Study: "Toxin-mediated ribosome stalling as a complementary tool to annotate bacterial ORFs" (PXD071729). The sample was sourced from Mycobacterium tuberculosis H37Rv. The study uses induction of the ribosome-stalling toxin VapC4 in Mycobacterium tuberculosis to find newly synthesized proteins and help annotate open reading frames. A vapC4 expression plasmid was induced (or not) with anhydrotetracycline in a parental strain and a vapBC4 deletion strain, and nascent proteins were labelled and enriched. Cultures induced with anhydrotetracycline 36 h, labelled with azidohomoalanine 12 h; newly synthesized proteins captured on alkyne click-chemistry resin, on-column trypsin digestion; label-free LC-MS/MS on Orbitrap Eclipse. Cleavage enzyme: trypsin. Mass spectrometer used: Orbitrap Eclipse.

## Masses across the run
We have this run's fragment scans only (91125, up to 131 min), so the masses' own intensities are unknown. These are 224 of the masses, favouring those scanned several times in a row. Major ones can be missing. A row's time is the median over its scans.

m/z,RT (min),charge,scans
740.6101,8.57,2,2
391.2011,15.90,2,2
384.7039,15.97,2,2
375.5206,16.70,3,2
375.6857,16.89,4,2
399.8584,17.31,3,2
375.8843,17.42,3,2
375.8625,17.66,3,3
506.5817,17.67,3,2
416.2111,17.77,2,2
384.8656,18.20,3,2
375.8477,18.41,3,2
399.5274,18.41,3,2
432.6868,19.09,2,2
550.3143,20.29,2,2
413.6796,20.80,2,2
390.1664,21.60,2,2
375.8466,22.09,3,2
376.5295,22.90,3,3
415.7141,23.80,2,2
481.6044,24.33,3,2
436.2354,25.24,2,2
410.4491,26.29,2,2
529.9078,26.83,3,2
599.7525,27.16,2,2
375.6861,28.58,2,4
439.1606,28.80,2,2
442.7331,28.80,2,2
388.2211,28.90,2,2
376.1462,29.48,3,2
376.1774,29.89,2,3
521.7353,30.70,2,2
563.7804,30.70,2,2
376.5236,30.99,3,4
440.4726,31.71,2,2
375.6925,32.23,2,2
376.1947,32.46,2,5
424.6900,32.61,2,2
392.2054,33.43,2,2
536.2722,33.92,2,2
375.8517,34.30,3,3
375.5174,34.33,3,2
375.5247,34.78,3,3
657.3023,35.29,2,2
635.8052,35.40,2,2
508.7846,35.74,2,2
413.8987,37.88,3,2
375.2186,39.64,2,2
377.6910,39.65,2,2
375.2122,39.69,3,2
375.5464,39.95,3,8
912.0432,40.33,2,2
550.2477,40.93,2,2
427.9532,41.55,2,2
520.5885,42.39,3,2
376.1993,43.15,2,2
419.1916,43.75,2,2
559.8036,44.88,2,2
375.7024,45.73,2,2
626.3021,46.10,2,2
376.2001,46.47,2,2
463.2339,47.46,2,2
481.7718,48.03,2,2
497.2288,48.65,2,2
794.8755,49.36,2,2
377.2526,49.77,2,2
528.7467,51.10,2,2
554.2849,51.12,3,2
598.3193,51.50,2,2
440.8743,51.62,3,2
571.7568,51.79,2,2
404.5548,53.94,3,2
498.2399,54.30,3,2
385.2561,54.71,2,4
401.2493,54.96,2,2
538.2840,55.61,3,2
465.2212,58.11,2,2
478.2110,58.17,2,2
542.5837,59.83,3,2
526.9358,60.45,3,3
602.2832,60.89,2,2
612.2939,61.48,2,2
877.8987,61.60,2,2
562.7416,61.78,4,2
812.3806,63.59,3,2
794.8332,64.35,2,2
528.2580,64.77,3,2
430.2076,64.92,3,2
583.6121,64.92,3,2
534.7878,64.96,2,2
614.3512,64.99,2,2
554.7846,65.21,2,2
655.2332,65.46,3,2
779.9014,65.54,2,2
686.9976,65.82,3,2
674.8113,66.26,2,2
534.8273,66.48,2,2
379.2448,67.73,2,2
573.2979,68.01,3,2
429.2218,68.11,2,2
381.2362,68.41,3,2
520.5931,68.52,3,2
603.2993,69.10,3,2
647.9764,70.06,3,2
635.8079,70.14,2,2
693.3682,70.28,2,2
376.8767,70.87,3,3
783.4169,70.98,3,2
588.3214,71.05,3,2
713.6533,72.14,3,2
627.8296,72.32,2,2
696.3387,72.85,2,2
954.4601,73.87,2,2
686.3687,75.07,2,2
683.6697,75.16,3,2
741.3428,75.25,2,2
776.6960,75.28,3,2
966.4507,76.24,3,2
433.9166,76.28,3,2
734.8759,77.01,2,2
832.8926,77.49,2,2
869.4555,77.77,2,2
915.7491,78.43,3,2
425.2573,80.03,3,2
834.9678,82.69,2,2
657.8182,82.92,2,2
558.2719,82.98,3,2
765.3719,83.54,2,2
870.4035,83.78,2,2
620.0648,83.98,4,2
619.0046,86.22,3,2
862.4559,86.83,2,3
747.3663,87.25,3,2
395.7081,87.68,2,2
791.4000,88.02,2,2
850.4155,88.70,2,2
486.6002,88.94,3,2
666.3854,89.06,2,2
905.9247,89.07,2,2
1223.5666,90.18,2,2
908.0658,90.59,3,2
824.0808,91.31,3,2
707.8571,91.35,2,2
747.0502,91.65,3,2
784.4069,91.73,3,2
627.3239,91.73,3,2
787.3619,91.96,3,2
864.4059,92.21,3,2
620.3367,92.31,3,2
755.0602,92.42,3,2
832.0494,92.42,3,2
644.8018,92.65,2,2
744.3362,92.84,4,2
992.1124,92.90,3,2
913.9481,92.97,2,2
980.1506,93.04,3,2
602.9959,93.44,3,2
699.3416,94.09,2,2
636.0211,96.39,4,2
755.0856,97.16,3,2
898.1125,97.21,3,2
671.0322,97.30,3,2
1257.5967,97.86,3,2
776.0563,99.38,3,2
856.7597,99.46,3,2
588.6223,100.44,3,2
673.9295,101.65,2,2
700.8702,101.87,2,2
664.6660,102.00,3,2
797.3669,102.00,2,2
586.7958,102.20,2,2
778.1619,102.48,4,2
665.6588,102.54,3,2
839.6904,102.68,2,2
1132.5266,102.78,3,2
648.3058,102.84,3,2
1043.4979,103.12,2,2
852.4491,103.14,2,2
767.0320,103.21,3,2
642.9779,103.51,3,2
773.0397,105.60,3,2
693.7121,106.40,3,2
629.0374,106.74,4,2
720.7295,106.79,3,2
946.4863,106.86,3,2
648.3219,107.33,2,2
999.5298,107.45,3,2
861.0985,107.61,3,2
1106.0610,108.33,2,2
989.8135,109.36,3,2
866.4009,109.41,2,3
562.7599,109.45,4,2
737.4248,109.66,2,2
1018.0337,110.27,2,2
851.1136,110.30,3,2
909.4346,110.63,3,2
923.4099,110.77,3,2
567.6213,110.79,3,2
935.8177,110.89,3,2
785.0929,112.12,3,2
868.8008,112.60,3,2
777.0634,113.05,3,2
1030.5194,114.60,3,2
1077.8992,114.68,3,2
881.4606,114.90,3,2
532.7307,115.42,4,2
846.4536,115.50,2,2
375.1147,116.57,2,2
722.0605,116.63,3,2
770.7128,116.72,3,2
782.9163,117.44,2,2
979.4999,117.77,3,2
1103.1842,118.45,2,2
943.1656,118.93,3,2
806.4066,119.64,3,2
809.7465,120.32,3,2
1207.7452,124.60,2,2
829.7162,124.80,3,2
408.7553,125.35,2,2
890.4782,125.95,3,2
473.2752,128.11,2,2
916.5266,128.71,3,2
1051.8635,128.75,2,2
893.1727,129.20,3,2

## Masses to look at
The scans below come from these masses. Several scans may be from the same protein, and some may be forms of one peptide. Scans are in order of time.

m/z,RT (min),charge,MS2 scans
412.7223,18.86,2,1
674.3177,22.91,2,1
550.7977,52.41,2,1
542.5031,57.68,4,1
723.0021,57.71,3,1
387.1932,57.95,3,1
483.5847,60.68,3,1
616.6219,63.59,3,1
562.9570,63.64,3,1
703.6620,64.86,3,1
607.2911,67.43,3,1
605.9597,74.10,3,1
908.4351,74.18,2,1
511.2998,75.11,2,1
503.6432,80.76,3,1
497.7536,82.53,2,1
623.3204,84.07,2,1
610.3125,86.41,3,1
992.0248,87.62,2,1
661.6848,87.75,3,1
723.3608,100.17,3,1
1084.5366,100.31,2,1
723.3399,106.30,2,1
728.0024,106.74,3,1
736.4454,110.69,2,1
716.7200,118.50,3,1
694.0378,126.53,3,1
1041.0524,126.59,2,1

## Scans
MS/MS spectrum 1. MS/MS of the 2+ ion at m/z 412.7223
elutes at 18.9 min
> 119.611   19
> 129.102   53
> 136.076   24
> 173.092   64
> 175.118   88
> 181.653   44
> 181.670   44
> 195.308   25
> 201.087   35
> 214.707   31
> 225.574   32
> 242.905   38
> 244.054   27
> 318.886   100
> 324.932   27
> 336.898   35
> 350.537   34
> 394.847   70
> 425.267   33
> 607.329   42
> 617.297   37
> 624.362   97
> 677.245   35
Peptide candidates: {"AEAQLHR": "fair"}
From: Methyltransferase domain-containing protein (Rv0839, I6X9X6), if the peptide is right
Explained peaks: 175.12 [y1], 425.27 [y3], 624.36 [y5], 201.09 [b2], 607.33 [y5-NH3], 173.09 [a2]

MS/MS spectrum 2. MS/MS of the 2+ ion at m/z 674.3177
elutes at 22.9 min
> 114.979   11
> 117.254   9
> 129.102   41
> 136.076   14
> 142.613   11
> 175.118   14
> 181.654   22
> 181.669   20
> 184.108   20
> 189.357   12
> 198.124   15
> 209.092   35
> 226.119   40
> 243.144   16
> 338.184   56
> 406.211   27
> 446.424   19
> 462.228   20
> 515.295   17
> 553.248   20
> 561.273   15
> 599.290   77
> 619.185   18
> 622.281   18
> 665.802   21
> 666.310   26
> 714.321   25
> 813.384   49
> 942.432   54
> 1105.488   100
Peptide candidates: {"NKYEVDHETGR": "firm"}
From: Inorganic pyrophosphatase (ppa, P9WI55)
Explained peaks: 175.12 [y1], 462.23 [y4], 599.29 [y5], 714.32 [y6], 813.38 [y7], 942.43 [y8], 1105.49 [y9], 553.25 [y9 2+], 243.14 [b2], 406.21 [b3], 226.12 [b2-NH3], 665.80 [precursor-NH3 2+], 136.08 [Y immonium]

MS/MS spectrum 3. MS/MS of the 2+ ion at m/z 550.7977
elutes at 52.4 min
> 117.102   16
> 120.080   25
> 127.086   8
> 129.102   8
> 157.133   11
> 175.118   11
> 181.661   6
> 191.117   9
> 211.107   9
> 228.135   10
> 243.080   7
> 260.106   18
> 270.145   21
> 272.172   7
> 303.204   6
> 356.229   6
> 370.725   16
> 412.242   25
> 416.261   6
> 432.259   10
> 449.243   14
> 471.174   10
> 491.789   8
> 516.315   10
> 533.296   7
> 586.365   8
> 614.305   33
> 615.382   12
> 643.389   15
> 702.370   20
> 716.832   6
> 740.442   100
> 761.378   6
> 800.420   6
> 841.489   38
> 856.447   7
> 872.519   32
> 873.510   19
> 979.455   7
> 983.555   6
Peptide candidates: {"VC[Carbamidomethyl]TPGGIVAAR": "firm"}
From: Methyltransferase domain-containing protein (Rv0839, I6X9X6)
Explained peaks: 175.12 [y1], 416.26 [y4], 586.37 [y6], 643.39 [y7], 740.44 [y8], 370.73 [y8 2+], 841.49 [y9], 260.11 [b2], 412.24 [y9-H2O 2+]
Likely also present: VQGTVVNVGVK (2+, m/z 550.33): 228.14 [b2], 303.20 [y3], 516.32 [y5], 615.38 [y6], 872.52 [y9]

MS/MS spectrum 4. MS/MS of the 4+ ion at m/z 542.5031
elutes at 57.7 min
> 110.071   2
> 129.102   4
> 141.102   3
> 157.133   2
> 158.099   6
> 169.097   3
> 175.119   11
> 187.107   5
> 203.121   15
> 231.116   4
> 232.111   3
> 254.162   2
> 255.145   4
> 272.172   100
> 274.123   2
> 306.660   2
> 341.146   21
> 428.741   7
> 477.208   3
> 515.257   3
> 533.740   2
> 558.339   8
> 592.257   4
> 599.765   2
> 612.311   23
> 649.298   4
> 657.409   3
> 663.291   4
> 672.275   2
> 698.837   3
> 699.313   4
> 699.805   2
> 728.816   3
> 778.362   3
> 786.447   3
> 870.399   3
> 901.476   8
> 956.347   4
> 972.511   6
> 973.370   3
Peptide candidates: {"MVDEHGGDDKVLC[Carbamidomethyl]VPAGDPR": "good"}
From: Inorganic pyrophosphatase (ppa, P9WI55)
Explained peaks: 175.12 [y1], 272.17 [y2], 515.26 [y5], 612.31 [y6], 306.66 [y6 2+], 231.12 [b2], 956.35 [b9], 592.26 [b11 2+], 728.82 [b13 2+], 254.16 [y2-H2O], 255.15 [y2-NH3], 203.12 [a2], 141.10 [int(PA-CO)], 169.10 [int(PA)], 274.12 [int(LC[Carbamidomethyl])], 341.15 [int(PAGD)], 110.07 [H immonium]
Likely also present: IADEVAALQR (2+, m/z 543.30): 558.34 [y5], 657.41 [y6], 786.45 [y7], 901.48 [y8], 972.51 [y9]

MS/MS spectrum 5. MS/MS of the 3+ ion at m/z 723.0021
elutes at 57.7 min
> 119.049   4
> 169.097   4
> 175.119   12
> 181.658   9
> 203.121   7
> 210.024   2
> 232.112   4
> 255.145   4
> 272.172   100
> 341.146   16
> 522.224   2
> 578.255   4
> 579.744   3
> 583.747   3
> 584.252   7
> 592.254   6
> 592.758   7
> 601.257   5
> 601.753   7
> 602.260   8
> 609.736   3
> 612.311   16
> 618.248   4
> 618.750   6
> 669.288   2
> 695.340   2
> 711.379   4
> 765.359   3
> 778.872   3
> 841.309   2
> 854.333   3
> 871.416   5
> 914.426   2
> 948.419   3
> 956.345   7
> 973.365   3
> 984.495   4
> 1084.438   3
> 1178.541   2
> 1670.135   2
Same neutral mass as scan 4, in a different charge state and at about the same time. Shared peaks include scan 4's b9, b11 2+, y1, y2 and y6.
Peptide candidates: {"MVDEHGGDDKVLC[Carbamidomethyl]VPAGDPR": "good"}
From: Inorganic pyrophosphatase (ppa, P9WI55)
Explained peaks: 175.12 [y1], 272.17 [y2], 612.31 [y6], 711.38 [y7], 871.42 [y8], 984.50 [y9], 841.31 [b8], 956.35 [b9], 1084.44 [b10], 592.25 [b11 2+], 948.42 [b18 2+], 255.15 [y2-NH3], 583.75 [b11-NH3 2+], 203.12 [a2], 169.10 [int(PA)], 341.15 [int(PAGD)], 592.76 [b11 2+ isotope]

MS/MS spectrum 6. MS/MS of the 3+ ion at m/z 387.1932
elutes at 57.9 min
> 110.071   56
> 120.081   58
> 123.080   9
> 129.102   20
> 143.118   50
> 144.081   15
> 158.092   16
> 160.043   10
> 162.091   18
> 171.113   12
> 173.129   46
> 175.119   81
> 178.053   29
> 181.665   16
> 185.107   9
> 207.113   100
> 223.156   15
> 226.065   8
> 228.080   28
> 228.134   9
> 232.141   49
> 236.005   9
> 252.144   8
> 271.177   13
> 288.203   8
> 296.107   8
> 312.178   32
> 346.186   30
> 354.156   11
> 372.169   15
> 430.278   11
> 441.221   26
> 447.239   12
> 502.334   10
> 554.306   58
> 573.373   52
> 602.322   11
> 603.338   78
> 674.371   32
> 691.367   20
Peptide candidates: {"SFSFHIEHR": "firm"}
From: Uncharacterized protein (Rv2137c, O06238)
Explained peaks: 175.12 [y1], 312.18 [y2], 441.22 [y3], 554.31 [y4], 691.37 [y5], 346.19 [y5 2+], 158.09 [y1-NH3], 207.11 [a2], 354.16 [int(SFH-H2O)], 372.17 [int(SFH)], 110.07 [H immonium], 120.08 [F immonium]

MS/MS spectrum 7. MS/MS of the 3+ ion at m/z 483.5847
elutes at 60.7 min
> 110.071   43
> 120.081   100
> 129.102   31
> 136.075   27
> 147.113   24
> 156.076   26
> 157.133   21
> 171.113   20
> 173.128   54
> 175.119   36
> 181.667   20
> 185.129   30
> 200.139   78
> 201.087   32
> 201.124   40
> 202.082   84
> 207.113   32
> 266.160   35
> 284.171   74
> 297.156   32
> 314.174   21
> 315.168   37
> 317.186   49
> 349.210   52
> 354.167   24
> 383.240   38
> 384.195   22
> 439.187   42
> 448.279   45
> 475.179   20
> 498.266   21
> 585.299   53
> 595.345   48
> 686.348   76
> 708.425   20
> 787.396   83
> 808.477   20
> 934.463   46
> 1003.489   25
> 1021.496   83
Peptide candidates: {"LSNISFTTSDVHK": "firm"}
From: Methyltransferase domain-containing protein (Rv0839, I6X9X6)
Explained peaks: 147.11 [y1], 284.17 [y2], 383.24 [y3], 498.27 [y4], 585.30 [y5], 686.35 [y6], 787.40 [y7], 934.46 [y8], 1021.50 [y9], 201.12 [b2], 315.17 [b3], 129.10 [y1-H2O], 266.16 [y2-H2O], 1003.49 [y9-H2O], 297.16 [b3-H2O], 173.13 [a2], 202.08 [int(SN)], 110.07 [H immonium], 120.08 [F immonium]

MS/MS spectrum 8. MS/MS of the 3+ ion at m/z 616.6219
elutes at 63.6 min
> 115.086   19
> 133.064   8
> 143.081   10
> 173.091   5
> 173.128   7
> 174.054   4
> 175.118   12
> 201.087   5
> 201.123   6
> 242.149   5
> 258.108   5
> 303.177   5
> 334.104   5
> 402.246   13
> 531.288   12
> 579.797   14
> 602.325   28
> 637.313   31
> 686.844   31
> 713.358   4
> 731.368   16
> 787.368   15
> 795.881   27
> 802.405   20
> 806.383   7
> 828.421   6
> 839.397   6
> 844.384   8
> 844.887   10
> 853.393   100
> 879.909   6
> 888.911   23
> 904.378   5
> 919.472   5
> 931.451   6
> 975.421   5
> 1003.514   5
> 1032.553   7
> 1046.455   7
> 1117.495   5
Peptide candidates: {"AADW[Dioxidation]VDRAEAEAEVQR": "good"}
From: Inorganic pyrophosphatase (ppa, P9WI55)
Explained peaks: 175.12 [y1], 303.18 [y2], 402.25 [y3], 531.29 [y4], 602.33 [y5], 731.37 [y6], 802.41 [y7], 931.45 [y8], 579.80 [y10 2+], 637.31 [y11 2+], 686.84 [y12 2+], 795.88 [y13 2+], 853.39 [y14 2+], 888.91 [y15 2+], 143.08 [b2], 258.11 [b3], 1046.46 [b9], 1117.50 [b10], 713.36 [y6-H2O], 787.37 [y13-NH3 2+], 844.38 [y14-H2O 2+], 844.89 [y14-NH3 2+], 879.91 [y15-H2O 2+], 115.09 [a2], 173.09 [int(AE-CO)], 201.09 [int(AE)], 334.10 [int(DW[Dioxidation])]

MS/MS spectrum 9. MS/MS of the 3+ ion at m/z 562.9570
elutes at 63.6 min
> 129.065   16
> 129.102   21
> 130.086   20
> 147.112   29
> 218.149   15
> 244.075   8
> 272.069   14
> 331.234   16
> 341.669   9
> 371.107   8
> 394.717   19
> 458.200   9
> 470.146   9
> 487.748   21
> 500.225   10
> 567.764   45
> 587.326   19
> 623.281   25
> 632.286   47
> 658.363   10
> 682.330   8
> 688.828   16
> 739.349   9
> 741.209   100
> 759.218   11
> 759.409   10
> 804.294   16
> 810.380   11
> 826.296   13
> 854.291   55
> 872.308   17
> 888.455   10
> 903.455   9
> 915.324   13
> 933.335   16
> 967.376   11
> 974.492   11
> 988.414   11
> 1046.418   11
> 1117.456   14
Peptide candidates: {"HFTNISVETAGNQIR": "good"}
From: Uncharacterized protein Rv0479c (Rv0479c, P9WKV7)
Explained peaks: 587.33 [y5], 658.36 [y6], 759.41 [y7], 888.46 [y8], 500.23 [b4], 682.33 [b6-H2O], 341.67 [b6-H2O 2+]
Likely also present: EC[Carbamidomethyl]C[Carbamidomethyl]HGDLLEC[Carbamidomethyl]ADDRADLAK (4+, m/z 562.74): 147.11 [y1], 218.15 [y2], 331.23 [y3], 759.22 [b6], 903.46 [y8], 974.49 [y9]

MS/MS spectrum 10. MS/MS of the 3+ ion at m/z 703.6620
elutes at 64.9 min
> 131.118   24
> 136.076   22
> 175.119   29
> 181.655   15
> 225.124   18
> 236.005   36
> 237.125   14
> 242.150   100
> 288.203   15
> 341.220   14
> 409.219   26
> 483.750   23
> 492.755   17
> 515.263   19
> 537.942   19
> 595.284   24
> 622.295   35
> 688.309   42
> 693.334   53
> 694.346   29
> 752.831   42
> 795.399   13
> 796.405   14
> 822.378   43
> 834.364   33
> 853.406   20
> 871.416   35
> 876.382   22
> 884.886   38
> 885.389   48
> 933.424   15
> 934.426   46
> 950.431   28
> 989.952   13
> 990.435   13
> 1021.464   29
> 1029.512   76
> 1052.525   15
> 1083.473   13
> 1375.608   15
Peptide candidates: {"LQVTYEGC[Carbamidomethyl]EPHTVADAYR": "firm"}
From: 1,4-alpha-glucan branching enzyme GlgB (glgB, P9WN45)
Explained peaks: 175.12 [y1], 409.22 [y3], 595.28 [y5], 694.35 [y6], 795.40 [y7], 1029.51 [y9], 515.26 [y9 2+], 1375.61 [y12], 688.31 [y12 2+], 752.83 [y13 2+], 834.36 [y14 2+], 884.89 [y15 2+], 934.43 [y16 2+], 242.15 [b2], 341.22 [b3], 876.38 [y15-NH3 2+], 225.12 [b2-NH3], 933.42 [b8-H2O], 136.08 [Y immonium], 885.39 [y15 2+ isotope]

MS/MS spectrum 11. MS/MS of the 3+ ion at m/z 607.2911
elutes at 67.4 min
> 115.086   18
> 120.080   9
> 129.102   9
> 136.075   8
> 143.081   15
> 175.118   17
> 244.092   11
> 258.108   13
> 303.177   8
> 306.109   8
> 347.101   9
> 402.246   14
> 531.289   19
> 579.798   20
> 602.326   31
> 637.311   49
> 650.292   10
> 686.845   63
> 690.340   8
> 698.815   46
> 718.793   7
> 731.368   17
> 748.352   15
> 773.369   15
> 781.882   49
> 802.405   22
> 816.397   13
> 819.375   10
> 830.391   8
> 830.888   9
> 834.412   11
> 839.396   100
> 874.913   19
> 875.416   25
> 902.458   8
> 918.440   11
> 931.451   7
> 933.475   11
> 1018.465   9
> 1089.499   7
Relative to scan 8, the neutral mass is about 27.99 Da lighter. Shared peaks include scan 8's y4, y5, y6, y7, y8, y10 2+, y11 2+ and y12 2+. Shifted by that mass, divided by the ion's charge: scan 8's b9 to 1018.47, b10 to 1089.50, y13 2+ to 781.88, y14 2+ to 839.40, y15 2+ to 874.91.
Peptide candidates: {"AADW[Trp->Kynurenin]VDRAEAEAEVQR": "good"}
From: Inorganic pyrophosphatase (ppa, P9WI55)
Explained peaks: 175.12 [y1], 303.18 [y2], 402.25 [y3], 531.29 [y4], 602.33 [y5], 731.37 [y6], 802.41 [y7], 931.45 [y8], 579.80 [y10 2+], 637.31 [y11 2+], 686.85 [y12 2+], 781.88 [y13 2+], 839.40 [y14 2+], 874.91 [y15 2+], 143.08 [b2], 258.11 [b3], 1018.47 [b9], 1089.50 [b10], 773.37 [y13-NH3 2+], 830.39 [y14-H2O 2+], 830.89 [y14-NH3 2+], 115.09 [a2], 306.11 [int(DW[Trp->Kynurenin])], 875.42 [y15 2+ isotope]

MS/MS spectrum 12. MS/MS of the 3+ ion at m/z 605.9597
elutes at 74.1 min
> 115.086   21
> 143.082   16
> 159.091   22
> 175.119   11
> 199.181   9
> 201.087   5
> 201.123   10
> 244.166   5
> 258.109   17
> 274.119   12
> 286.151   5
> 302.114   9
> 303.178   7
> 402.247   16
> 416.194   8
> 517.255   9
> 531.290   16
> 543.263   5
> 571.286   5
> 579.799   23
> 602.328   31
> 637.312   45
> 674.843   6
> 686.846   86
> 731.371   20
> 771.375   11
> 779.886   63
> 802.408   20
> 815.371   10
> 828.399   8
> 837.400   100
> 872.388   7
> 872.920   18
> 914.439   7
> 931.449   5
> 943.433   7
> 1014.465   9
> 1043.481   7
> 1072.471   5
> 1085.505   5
Against scan 11, the neutral mass is about 3.99 Da lighter. Recurring here: that scan's y4, y5, y6, y7, y8, y10 2+, y11 2+ and y12 2+. Moved by the same mass, divided by the ion's charge: that scan's b9 to 1014.47, b10 to 1085.51, y13 2+ to 779.89, y14 2+ to 837.40, y15 2+ to 872.92.
Peptide candidates: {"AADWVDRAEAEAEVQR": "firm"}
From: Inorganic pyrophosphatase (ppa, P9WI55)
Explained peaks: 175.12 [y1], 303.18 [y2], 402.25 [y3], 531.29 [y4], 602.33 [y5], 731.37 [y6], 802.41 [y7], 931.45 [y8], 579.80 [y10 2+], 637.31 [y11 2+], 686.85 [y12 2+], 779.89 [y13 2+], 837.40 [y14 2+], 872.92 [y15 2+], 143.08 [b2], 258.11 [b3], 543.26 [b5], 1014.47 [b9], 1085.51 [b10], 286.15 [y2-NH3], 571.29 [y10-NH3 2+], 771.38 [y13-NH3 2+], 828.40 [y14-H2O 2+], 115.09 [a2], 201.09 [int(AE)], 274.12 [int(DW-CO)], 302.11 [int(DW)], 159.09 [W immonium]

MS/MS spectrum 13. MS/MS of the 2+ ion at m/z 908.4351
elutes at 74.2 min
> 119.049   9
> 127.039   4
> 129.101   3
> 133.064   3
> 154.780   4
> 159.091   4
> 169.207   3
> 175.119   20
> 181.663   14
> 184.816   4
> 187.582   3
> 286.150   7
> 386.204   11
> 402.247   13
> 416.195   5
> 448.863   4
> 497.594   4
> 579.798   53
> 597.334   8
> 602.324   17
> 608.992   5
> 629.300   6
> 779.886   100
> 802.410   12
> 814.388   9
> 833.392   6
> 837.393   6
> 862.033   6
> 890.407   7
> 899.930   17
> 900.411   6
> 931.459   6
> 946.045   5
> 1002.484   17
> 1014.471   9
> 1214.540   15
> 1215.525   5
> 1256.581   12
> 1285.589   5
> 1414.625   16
Same neutral mass as scan 12, in a different charge state and at about the same time. Recurring here: scan 12's y1, y3, y5, y7, y8, y10 2+, y13 2+ and y14 2+.
Peptide candidates: {"AADWVDRAEAEAEVQR": "firm"}
From: Inorganic pyrophosphatase (ppa, P9WI55)
Explained peaks: 175.12 [y1], 402.25 [y3], 602.32 [y5], 802.41 [y7], 931.46 [y8], 1002.48 [y9], 579.80 [y10 2+], 779.89 [y13 2+], 837.39 [y14 2+], 814.39 [b7], 1014.47 [b9], 1214.54 [b11], 1285.59 [b12], 1414.63 [b13], 286.15 [y2-NH3], 1256.58 [y11-NH3], 899.93 [precursor-NH3 2+], 159.09 [W immonium]

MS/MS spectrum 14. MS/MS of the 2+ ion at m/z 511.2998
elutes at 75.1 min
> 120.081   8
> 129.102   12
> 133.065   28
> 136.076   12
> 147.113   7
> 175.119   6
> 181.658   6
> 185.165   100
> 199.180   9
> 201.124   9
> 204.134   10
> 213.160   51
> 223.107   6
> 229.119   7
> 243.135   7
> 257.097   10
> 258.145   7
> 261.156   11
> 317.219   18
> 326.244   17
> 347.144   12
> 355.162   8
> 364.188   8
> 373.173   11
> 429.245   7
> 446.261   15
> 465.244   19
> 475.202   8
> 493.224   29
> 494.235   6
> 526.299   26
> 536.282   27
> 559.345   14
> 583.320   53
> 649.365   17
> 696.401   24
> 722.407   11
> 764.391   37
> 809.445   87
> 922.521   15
Peptide candidates: {"VLSYIEIGK": "firm"}
From: Probable aldehyde dehydrogenase (Rv0458, P9WNY1)
Explained peaks: 147.11 [y1], 204.13 [y2], 317.22 [y3], 446.26 [y4], 559.35 [y5], 722.41 [y6], 809.45 [y7], 922.52 [y8], 213.16 [b2], 129.10 [y1-H2O], 185.17 [a2], 201.12 [int(LS)], 243.14 [int(IE)], 364.19 [int(LSY)], 136.08 [Y immonium]
Likely also present: SGLDLAGFNK (2+, m/z 511.27): 258.15 [b3], 261.16 [y2], 373.17 [b4], 465.24 [y4], 536.28 [y5], 649.37 [y6], 764.39 [y7]

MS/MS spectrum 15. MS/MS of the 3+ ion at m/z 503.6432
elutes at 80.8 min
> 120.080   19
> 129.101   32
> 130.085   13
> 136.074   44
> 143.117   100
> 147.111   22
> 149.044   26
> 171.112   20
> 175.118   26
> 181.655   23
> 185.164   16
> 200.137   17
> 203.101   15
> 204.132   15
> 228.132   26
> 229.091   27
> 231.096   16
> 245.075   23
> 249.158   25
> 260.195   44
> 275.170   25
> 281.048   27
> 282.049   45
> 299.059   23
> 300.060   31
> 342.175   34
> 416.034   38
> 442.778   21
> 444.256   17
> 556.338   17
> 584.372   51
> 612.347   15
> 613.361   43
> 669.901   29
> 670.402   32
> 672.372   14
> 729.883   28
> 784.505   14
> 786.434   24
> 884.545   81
Peptide candidates: {"GLLNNITAKPIVAGK": "firm"}
From: Uncharacterized protein Rv0479c (Rv0479c, P9WKV7)
Explained peaks: 147.11 [y1], 204.13 [y2], 275.17 [y3], 584.37 [y6], 884.55 [y9], 442.78 [y9 2+], 556.34 [y11 2+], 613.36 [y12 2+], 669.90 [y13 2+], 171.11 [b2], 129.10 [y1-H2O], 130.09 [y1-NH3], 143.12 [a2], 228.13 [int(VAG)], 342.18 [int(LNN)], 670.40 [y13 2+ isotope]

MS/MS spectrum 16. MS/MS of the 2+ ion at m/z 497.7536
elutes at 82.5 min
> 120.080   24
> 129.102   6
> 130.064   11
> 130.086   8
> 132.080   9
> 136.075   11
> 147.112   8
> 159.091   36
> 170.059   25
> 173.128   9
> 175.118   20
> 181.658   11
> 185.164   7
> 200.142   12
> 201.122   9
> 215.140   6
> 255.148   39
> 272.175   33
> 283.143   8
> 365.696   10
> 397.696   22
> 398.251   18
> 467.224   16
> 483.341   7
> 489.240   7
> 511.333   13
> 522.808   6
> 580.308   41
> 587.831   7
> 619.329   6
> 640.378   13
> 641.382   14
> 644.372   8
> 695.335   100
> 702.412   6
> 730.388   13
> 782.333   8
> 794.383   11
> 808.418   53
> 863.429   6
Peptide candidates: {"WLDLYER": "firm"}
From: Methyltransferase domain-containing protein (Rv0839, I6X9X6)
Explained peaks: 175.12 [y1], 467.22 [y3], 580.31 [y4], 695.34 [y5], 808.42 [y6], 272.18 [a2], 489.24 [precursor-NH3 2+], 136.08 [Y immonium], 159.09 [W immonium]
Likely also present: RLQIEFSQVIQK (3+, m/z 496.96): 147.11 [y1], 398.25 [b3], 511.33 [b4], 640.38 [b5], 702.41 [y6]

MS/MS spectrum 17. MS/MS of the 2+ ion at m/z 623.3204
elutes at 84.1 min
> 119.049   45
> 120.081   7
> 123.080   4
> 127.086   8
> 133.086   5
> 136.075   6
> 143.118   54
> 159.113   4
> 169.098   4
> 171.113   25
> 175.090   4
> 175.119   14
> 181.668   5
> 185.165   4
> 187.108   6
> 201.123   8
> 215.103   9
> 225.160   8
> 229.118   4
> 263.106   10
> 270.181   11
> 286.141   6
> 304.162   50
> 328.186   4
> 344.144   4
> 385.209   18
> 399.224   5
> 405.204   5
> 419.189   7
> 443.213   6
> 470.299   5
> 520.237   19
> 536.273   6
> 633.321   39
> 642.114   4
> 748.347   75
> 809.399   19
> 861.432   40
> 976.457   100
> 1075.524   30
Peptide candidates: {"GLVDIDLTDER": "firm"}
From: Uncharacterized protein (Rv2137c, O06238)
Explained peaks: 175.12 [y1], 304.16 [y2], 419.19 [y3], 520.24 [y4], 633.32 [y5], 748.35 [y6], 861.43 [y7], 976.46 [y8], 1075.52 [y9], 171.11 [b2], 270.18 [b3], 385.21 [b4], 143.12 [a2], 187.11 [int(VD-CO)], 201.12 [int(DI-CO)], 215.10 [int(VD)], 229.12 [int(DI)], 328.19 [int(LVD)], 344.14 [int(DID)], 443.21 [int(VDID)]

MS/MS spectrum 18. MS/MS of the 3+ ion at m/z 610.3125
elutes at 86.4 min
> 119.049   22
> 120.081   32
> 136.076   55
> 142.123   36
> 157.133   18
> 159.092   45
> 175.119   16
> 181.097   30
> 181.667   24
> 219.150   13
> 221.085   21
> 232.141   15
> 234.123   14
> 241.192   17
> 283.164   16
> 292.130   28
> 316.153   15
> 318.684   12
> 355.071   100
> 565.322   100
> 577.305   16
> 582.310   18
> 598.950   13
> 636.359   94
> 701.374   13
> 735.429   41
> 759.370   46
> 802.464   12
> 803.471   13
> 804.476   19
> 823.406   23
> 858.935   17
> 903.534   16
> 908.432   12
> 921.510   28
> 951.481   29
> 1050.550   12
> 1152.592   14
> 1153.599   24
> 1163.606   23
Peptide candidates: {"YQNFIGGQWVAPVHGR": "firm"}
From: Probable aldehyde dehydrogenase (Rv0458, P9WNY1)
Explained peaks: 175.12 [y1], 232.14 [y2], 565.32 [y5], 283.16 [y5 2+], 636.36 [y6], 318.68 [y6 2+], 735.43 [y7], 921.51 [y8], 1163.61 [y11], 582.31 [y11 2+], 292.13 [b2], 908.43 [b8], 120.08 [F immonium], 136.08 [Y immonium], 159.09 [W immonium]

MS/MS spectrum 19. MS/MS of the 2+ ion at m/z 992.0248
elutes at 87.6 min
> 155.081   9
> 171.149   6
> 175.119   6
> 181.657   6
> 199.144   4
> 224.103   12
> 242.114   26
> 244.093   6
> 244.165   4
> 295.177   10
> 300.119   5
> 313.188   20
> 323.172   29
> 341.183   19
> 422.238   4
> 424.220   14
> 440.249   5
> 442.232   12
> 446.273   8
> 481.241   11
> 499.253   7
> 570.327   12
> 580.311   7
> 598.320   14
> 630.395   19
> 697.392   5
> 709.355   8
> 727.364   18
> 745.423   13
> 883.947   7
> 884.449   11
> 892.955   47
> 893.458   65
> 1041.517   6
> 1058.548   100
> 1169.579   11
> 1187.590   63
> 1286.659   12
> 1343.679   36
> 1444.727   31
Peptide candidates: {"VVPGSVTGVEPTDDALSLAR": "firm"}
From: Methyltransferase domain-containing protein (Rv0839, I6X9X6)
Explained peaks: 175.12 [y1], 446.27 [y4], 630.40 [y6], 745.42 [y7], 1058.55 [y10], 1187.59 [y11], 1286.66 [y12], 1343.68 [y13], 1444.73 [y14], 892.96 [y18 2+], 199.14 [b2], 440.25 [b5], 697.39 [b8], 1041.52 [y10-NH3], 1169.58 [y11-H2O], 883.95 [y18-H2O 2+], 884.45 [y18-NH3 2+], 422.24 [b5-H2O], 171.15 [a2], 155.08 [int(PG)], 224.10 [int(PGS-H2O)], 242.11 [int(PGS)], 341.18 [int(VPGS)], 442.23 [int(PGSVT)], 499.25 [int(PGSVTG)], 893.46 [y18 2+ isotope]

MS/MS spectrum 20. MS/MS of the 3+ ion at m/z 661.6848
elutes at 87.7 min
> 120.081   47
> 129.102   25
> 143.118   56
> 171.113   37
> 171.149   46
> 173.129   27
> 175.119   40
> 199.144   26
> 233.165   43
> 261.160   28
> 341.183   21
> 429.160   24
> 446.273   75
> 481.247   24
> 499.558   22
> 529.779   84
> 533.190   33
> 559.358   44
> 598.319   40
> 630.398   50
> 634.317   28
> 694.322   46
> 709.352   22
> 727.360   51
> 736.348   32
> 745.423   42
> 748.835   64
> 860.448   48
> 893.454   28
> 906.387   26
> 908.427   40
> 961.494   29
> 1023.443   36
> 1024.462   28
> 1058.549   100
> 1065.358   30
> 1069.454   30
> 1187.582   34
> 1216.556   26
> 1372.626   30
Same neutral mass as scan 19, in a different charge state and at about the same time. The peaks in common include that scan's b2, y1, y4, y6, y7, y10 and y11.
Peptide candidates: {"VVPGSVTGVEPTDDALSLAR": "firm"}
From: Methyltransferase domain-containing protein (Rv0839, I6X9X6)
Explained peaks: 175.12 [y1], 446.27 [y4], 559.36 [y5], 630.40 [y6], 745.42 [y7], 860.45 [y8], 961.49 [y9], 481.25 [y9 2+], 1058.55 [y10], 529.78 [y10 2+], 1187.58 [y11], 199.14 [b2], 171.15 [a2], 341.18 [int(VPGS)], 429.16 [int(PTDD)]

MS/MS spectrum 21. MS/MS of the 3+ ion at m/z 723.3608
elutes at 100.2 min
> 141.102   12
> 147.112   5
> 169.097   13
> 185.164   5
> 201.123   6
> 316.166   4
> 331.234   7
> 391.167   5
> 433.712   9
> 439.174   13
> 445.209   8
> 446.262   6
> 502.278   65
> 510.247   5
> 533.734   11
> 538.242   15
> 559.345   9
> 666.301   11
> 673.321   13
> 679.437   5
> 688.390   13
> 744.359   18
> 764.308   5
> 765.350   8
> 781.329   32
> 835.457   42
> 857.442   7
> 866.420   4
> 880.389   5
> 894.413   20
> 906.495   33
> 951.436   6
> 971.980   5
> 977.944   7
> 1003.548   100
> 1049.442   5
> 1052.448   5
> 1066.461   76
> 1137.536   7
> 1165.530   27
Peptide candidates: {"WDHVQDIGDVPAFELDAIK": "firm"}
From: Inorganic pyrophosphatase (ppa, P9WI55)
Explained peaks: 147.11 [y1], 331.23 [y3], 446.26 [y4], 559.35 [y5], 688.39 [y6], 835.46 [y7], 906.50 [y8], 1003.55 [y9], 502.28 [y9 2+], 439.17 [b3], 538.24 [b4], 666.30 [b5], 781.33 [b6], 391.17 [b6 2+], 894.41 [b7], 951.44 [b8], 1066.46 [b9], 533.73 [b9 2+], 1165.53 [b10], 764.31 [b6-NH3], 1049.44 [b9-NH3], 510.25 [a4], 866.42 [a7], 1137.54 [a10], 141.10 [int(PA-CO)], 169.10 [int(PA)], 316.17 [int(PAF)], 445.21 [int(PAFE)], 673.32 [int(PAFELD)]

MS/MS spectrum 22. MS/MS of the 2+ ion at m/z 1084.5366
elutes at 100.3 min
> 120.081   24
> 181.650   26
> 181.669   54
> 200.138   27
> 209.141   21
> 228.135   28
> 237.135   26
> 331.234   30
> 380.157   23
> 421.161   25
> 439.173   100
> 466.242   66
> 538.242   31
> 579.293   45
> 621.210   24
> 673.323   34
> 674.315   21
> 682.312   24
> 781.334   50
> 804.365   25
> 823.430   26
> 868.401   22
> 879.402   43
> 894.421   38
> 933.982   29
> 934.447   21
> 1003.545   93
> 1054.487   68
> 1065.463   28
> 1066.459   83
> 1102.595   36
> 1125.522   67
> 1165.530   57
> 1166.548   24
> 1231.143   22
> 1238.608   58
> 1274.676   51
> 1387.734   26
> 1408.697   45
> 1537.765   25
Same neutral mass as scan 21, in a different charge state and at about the same time. Shared peaks include scan 21's b3, b4, b6, b7, b9, b10, y3 and y9.
Peptide candidates: {"WDHVQDIGDVPAFELDAIK": "good"}
From: Inorganic pyrophosphatase (ppa, P9WI55)
Explained peaks: 331.23 [y3], 1003.55 [y9], 1274.68 [y12], 1387.73 [y13], 933.98 [y17 2+], 439.17 [b3], 538.24 [b4], 781.33 [b6], 894.42 [b7], 1066.46 [b9], 1165.53 [b10], 421.16 [b3-H2O], 200.14 [int(VQ-CO)], 209.14 [int(HV-CO)], 228.14 [int(VQ)], 237.14 [int(HV)], 673.32 [int(PAFELD)], 120.08 [F immonium]

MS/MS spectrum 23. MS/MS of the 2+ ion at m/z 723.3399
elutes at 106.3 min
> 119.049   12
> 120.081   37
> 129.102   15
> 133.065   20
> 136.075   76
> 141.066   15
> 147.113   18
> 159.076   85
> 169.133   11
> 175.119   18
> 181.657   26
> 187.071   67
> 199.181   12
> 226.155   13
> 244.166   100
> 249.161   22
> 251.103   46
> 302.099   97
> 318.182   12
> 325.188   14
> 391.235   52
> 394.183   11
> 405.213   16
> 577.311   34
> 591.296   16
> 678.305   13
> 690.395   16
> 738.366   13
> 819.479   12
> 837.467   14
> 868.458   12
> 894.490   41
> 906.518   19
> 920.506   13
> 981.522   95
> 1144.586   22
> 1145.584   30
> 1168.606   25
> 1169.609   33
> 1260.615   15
Peptide candidates: {"DADYSGFIWFPK": "firm"}
From: Methyltransferase domain-containing protein (Rv0839, I6X9X6)
Explained peaks: 147.11 [y1], 244.17 [y2], 391.24 [y3], 577.31 [y4], 690.40 [y5], 837.47 [y6], 894.49 [y7], 981.52 [y8], 1144.59 [y9], 187.07 [b2], 302.10 [b3], 129.10 [y1-H2O], 226.16 [y2-H2O], 159.08 [a2], 251.10 [int(YS)], 318.18 [int(GFI)], 405.21 [int(SGFI)], 120.08 [F immonium], 136.08 [Y immonium], 1145.58 [y9 isotope]

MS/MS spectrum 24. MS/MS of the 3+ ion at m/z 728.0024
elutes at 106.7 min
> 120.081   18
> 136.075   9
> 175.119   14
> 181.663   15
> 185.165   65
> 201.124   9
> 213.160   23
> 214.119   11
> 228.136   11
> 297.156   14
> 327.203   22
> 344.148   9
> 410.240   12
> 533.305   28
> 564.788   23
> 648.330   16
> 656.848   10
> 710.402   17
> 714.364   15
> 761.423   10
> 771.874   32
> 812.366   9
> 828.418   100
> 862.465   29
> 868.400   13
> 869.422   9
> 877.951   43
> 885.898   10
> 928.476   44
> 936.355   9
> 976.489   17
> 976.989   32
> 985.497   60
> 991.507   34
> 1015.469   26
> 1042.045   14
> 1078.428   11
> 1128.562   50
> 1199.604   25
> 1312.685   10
Peptide candidates: {"SPNIFFADVLAAHDDFC[Carbamidomethyl]DK": "good"}
From: Probable aldehyde dehydrogenase (Rv0458, P9WNY1)
Explained peaks: 936.36 [y7], 1078.43 [y9], 812.37 [y14 2+], 885.90 [y15 2+], 991.51 [b9], 120.08 [F immonium]
Likely also present: VLNTVLDDLAHETLDASTVR (3+, m/z 728.05): 175.12 [y1], 213.16 [b2], 327.20 [b3], 533.31 [y5], 648.33 [y6], 761.42 [y7], 862.47 [y8], 1199.60 [y11], 1312.69 [y12]

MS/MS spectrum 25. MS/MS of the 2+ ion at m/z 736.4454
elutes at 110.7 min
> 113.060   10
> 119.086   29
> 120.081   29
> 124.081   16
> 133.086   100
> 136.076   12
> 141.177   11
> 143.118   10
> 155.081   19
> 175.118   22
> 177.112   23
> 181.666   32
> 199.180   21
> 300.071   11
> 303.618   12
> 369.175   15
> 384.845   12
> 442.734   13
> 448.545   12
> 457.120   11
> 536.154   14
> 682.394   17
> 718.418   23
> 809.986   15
Peptide candidates: none found

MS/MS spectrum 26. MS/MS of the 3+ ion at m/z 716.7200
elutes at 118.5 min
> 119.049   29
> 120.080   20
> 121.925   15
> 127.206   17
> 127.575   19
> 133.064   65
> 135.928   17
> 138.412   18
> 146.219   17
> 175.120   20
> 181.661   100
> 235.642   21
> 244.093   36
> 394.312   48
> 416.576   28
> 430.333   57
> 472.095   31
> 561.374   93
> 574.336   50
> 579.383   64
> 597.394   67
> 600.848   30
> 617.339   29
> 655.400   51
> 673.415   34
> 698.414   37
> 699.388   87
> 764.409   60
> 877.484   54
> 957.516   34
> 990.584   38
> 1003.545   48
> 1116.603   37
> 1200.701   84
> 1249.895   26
Peptide candidates: {"DQATASFGVAPLLLW[Trp->Kynurenin]QVATR": "tentative"}
From: Uncharacterized protein Rv0479c (Rv0479c, P9WKV7), if the peptide is right
Explained peaks: 175.12 [y1], 574.34 [y5], 764.41 [y6], 877.48 [y7], 990.58 [y8], 1200.70 [y10], 600.85 [y10 2+], 244.09 [b2], 120.08 [F immonium]

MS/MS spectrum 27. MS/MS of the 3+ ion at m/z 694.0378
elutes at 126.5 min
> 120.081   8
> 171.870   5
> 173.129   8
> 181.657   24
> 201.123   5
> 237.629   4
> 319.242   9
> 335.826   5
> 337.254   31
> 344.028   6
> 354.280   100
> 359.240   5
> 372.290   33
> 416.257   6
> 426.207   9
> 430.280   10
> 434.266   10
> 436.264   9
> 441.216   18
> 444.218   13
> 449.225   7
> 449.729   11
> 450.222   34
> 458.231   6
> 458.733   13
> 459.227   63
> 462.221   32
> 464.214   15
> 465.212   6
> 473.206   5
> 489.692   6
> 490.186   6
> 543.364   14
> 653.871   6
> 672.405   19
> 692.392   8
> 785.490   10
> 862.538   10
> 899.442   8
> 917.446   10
Peptide candidates: {"SLIQADIYDEFLELAAIR": "good"}
From: Probable aldehyde dehydrogenase (Rv0458, P9WNY1)
Explained peaks: 359.24 [y3], 430.28 [y4], 543.36 [y5], 672.41 [y6], 785.49 [y7], 201.12 [b2], 173.13 [a2], 120.08 [F immonium]

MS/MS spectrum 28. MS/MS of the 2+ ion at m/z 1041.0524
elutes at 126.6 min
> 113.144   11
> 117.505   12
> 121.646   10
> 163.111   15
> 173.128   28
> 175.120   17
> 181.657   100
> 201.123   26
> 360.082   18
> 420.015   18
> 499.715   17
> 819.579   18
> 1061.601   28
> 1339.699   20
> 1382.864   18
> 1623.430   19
Peptide candidates: {"SLIQADIYDEFLELAAIR with an M+1 precursor": "tentative"}
From: Probable aldehyde dehydrogenase (Rv0458, P9WNY1), if the peptide is right
Explained peaks: 175.12 [y1], 1061.60 [y9], 1339.70 [y11], 201.12 [b2], 173.13 [a2]

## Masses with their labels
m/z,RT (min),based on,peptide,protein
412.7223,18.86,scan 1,AEAQLHR (uncertain),"Methyltransferase domain-containing protein (I6X9X6), if the peptide is right"
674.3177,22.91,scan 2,NKYEVDHETGR,ppa
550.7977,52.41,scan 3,VC[Carbamidomethyl]TPGGIVAAR,Methyltransferase domain-containing protein (I6X9X6)
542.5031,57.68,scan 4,MVDEHGGDDKVLC[Carbamidomethyl]VPAGDPR,ppa
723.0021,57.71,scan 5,MVDEHGGDDKVLC[Carbamidomethyl]VPAGDPR,ppa
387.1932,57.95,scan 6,SFSFHIEHR,Uncharacterized protein (O06238)
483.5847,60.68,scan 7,LSNISFTTSDVHK,Methyltransferase domain-containing protein (I6X9X6)
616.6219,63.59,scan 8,AADW[Dioxidation]VDRAEAEAEVQR,ppa
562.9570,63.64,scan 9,HFTNISVETAGNQIR,Rv0479c
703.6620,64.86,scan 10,LQVTYEGC[Carbamidomethyl]EPHTVADAYR,glgB
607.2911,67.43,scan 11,AADW[Trp->Kynurenin]VDRAEAEAEVQR,ppa
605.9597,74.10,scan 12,AADWVDRAEAEAEVQR,ppa
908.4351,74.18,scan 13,AADWVDRAEAEAEVQR,ppa
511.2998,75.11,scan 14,VLSYIEIGK,Rv0458
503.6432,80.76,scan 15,GLLNNITAKPIVAGK,Rv0479c
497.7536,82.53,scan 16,WLDLYER,Methyltransferase domain-containing protein (I6X9X6)
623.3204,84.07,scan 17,GLVDIDLTDER,Uncharacterized protein (O06238)
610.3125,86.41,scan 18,YQNFIGGQWVAPVHGR,Rv0458
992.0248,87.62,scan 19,VVPGSVTGVEPTDDALSLAR,Methyltransferase domain-containing protein (I6X9X6)
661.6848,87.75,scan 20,VVPGSVTGVEPTDDALSLAR,Methyltransferase domain-containing protein (I6X9X6)
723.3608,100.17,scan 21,WDHVQDIGDVPAFELDAIK,ppa
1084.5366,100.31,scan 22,WDHVQDIGDVPAFELDAIK,ppa
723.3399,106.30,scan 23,DADYSGFIWFPK,Methyltransferase domain-containing protein (I6X9X6)
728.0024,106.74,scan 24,SPNIFFADVLAAHDDFC[Carbamidomethyl]DK,Rv0458
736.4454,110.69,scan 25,unlabelled,-
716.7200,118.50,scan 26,DQATASFGVAPLLLW[Trp->Kynurenin]QVATR (only a guess),"Rv0479c, if the peptide is right"
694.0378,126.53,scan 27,SLIQADIYDEFLELAAIR,Rv0458
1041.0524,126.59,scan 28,SLIQADIYDEFLELAAIR with an M+1 precursor (uncertain),"Rv0458, if the peptide is right"

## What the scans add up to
- Scans 2, 4, 5, 8, 11, 12, 13, 21 and 22: 4 peptides of Inorganic pyrophosphatase (ppa, P9WI55). These scans cover residues 15-25, 82-120 and 137-152 of its 162 residues.
- Scans 3, 7, 16, 19, 20 and 23: 5 peptides of Methyltransferase domain-containing protein (Rv0839, I6X9X6). These scans cover residues 61-80, 88-100, 133-155 and 162-168 of its 270 residues. Scan 1 may belong here too.
- Scans 6 and 17: 2 peptides of Uncharacterized protein (Rv2137c, O06238). These scans cover residues 73-81 and 109-119 of its 137 residues.
- Scans 9 and 15: 2 peptides of Uncharacterized protein Rv0479c (Rv0479c, P9WKV7). These scans cover residues 173-187 and 259-273 of its 348 residues. Scan 26 may belong here too.
- Scans 14, 18, 24 and 27: 4 peptides of Probable aldehyde dehydrogenase (Rv0458, P9WNY1). These scans cover residues 20-35, 268-286, 308-325 and 353-361 of its 507 residues. Scan 28 may belong here too.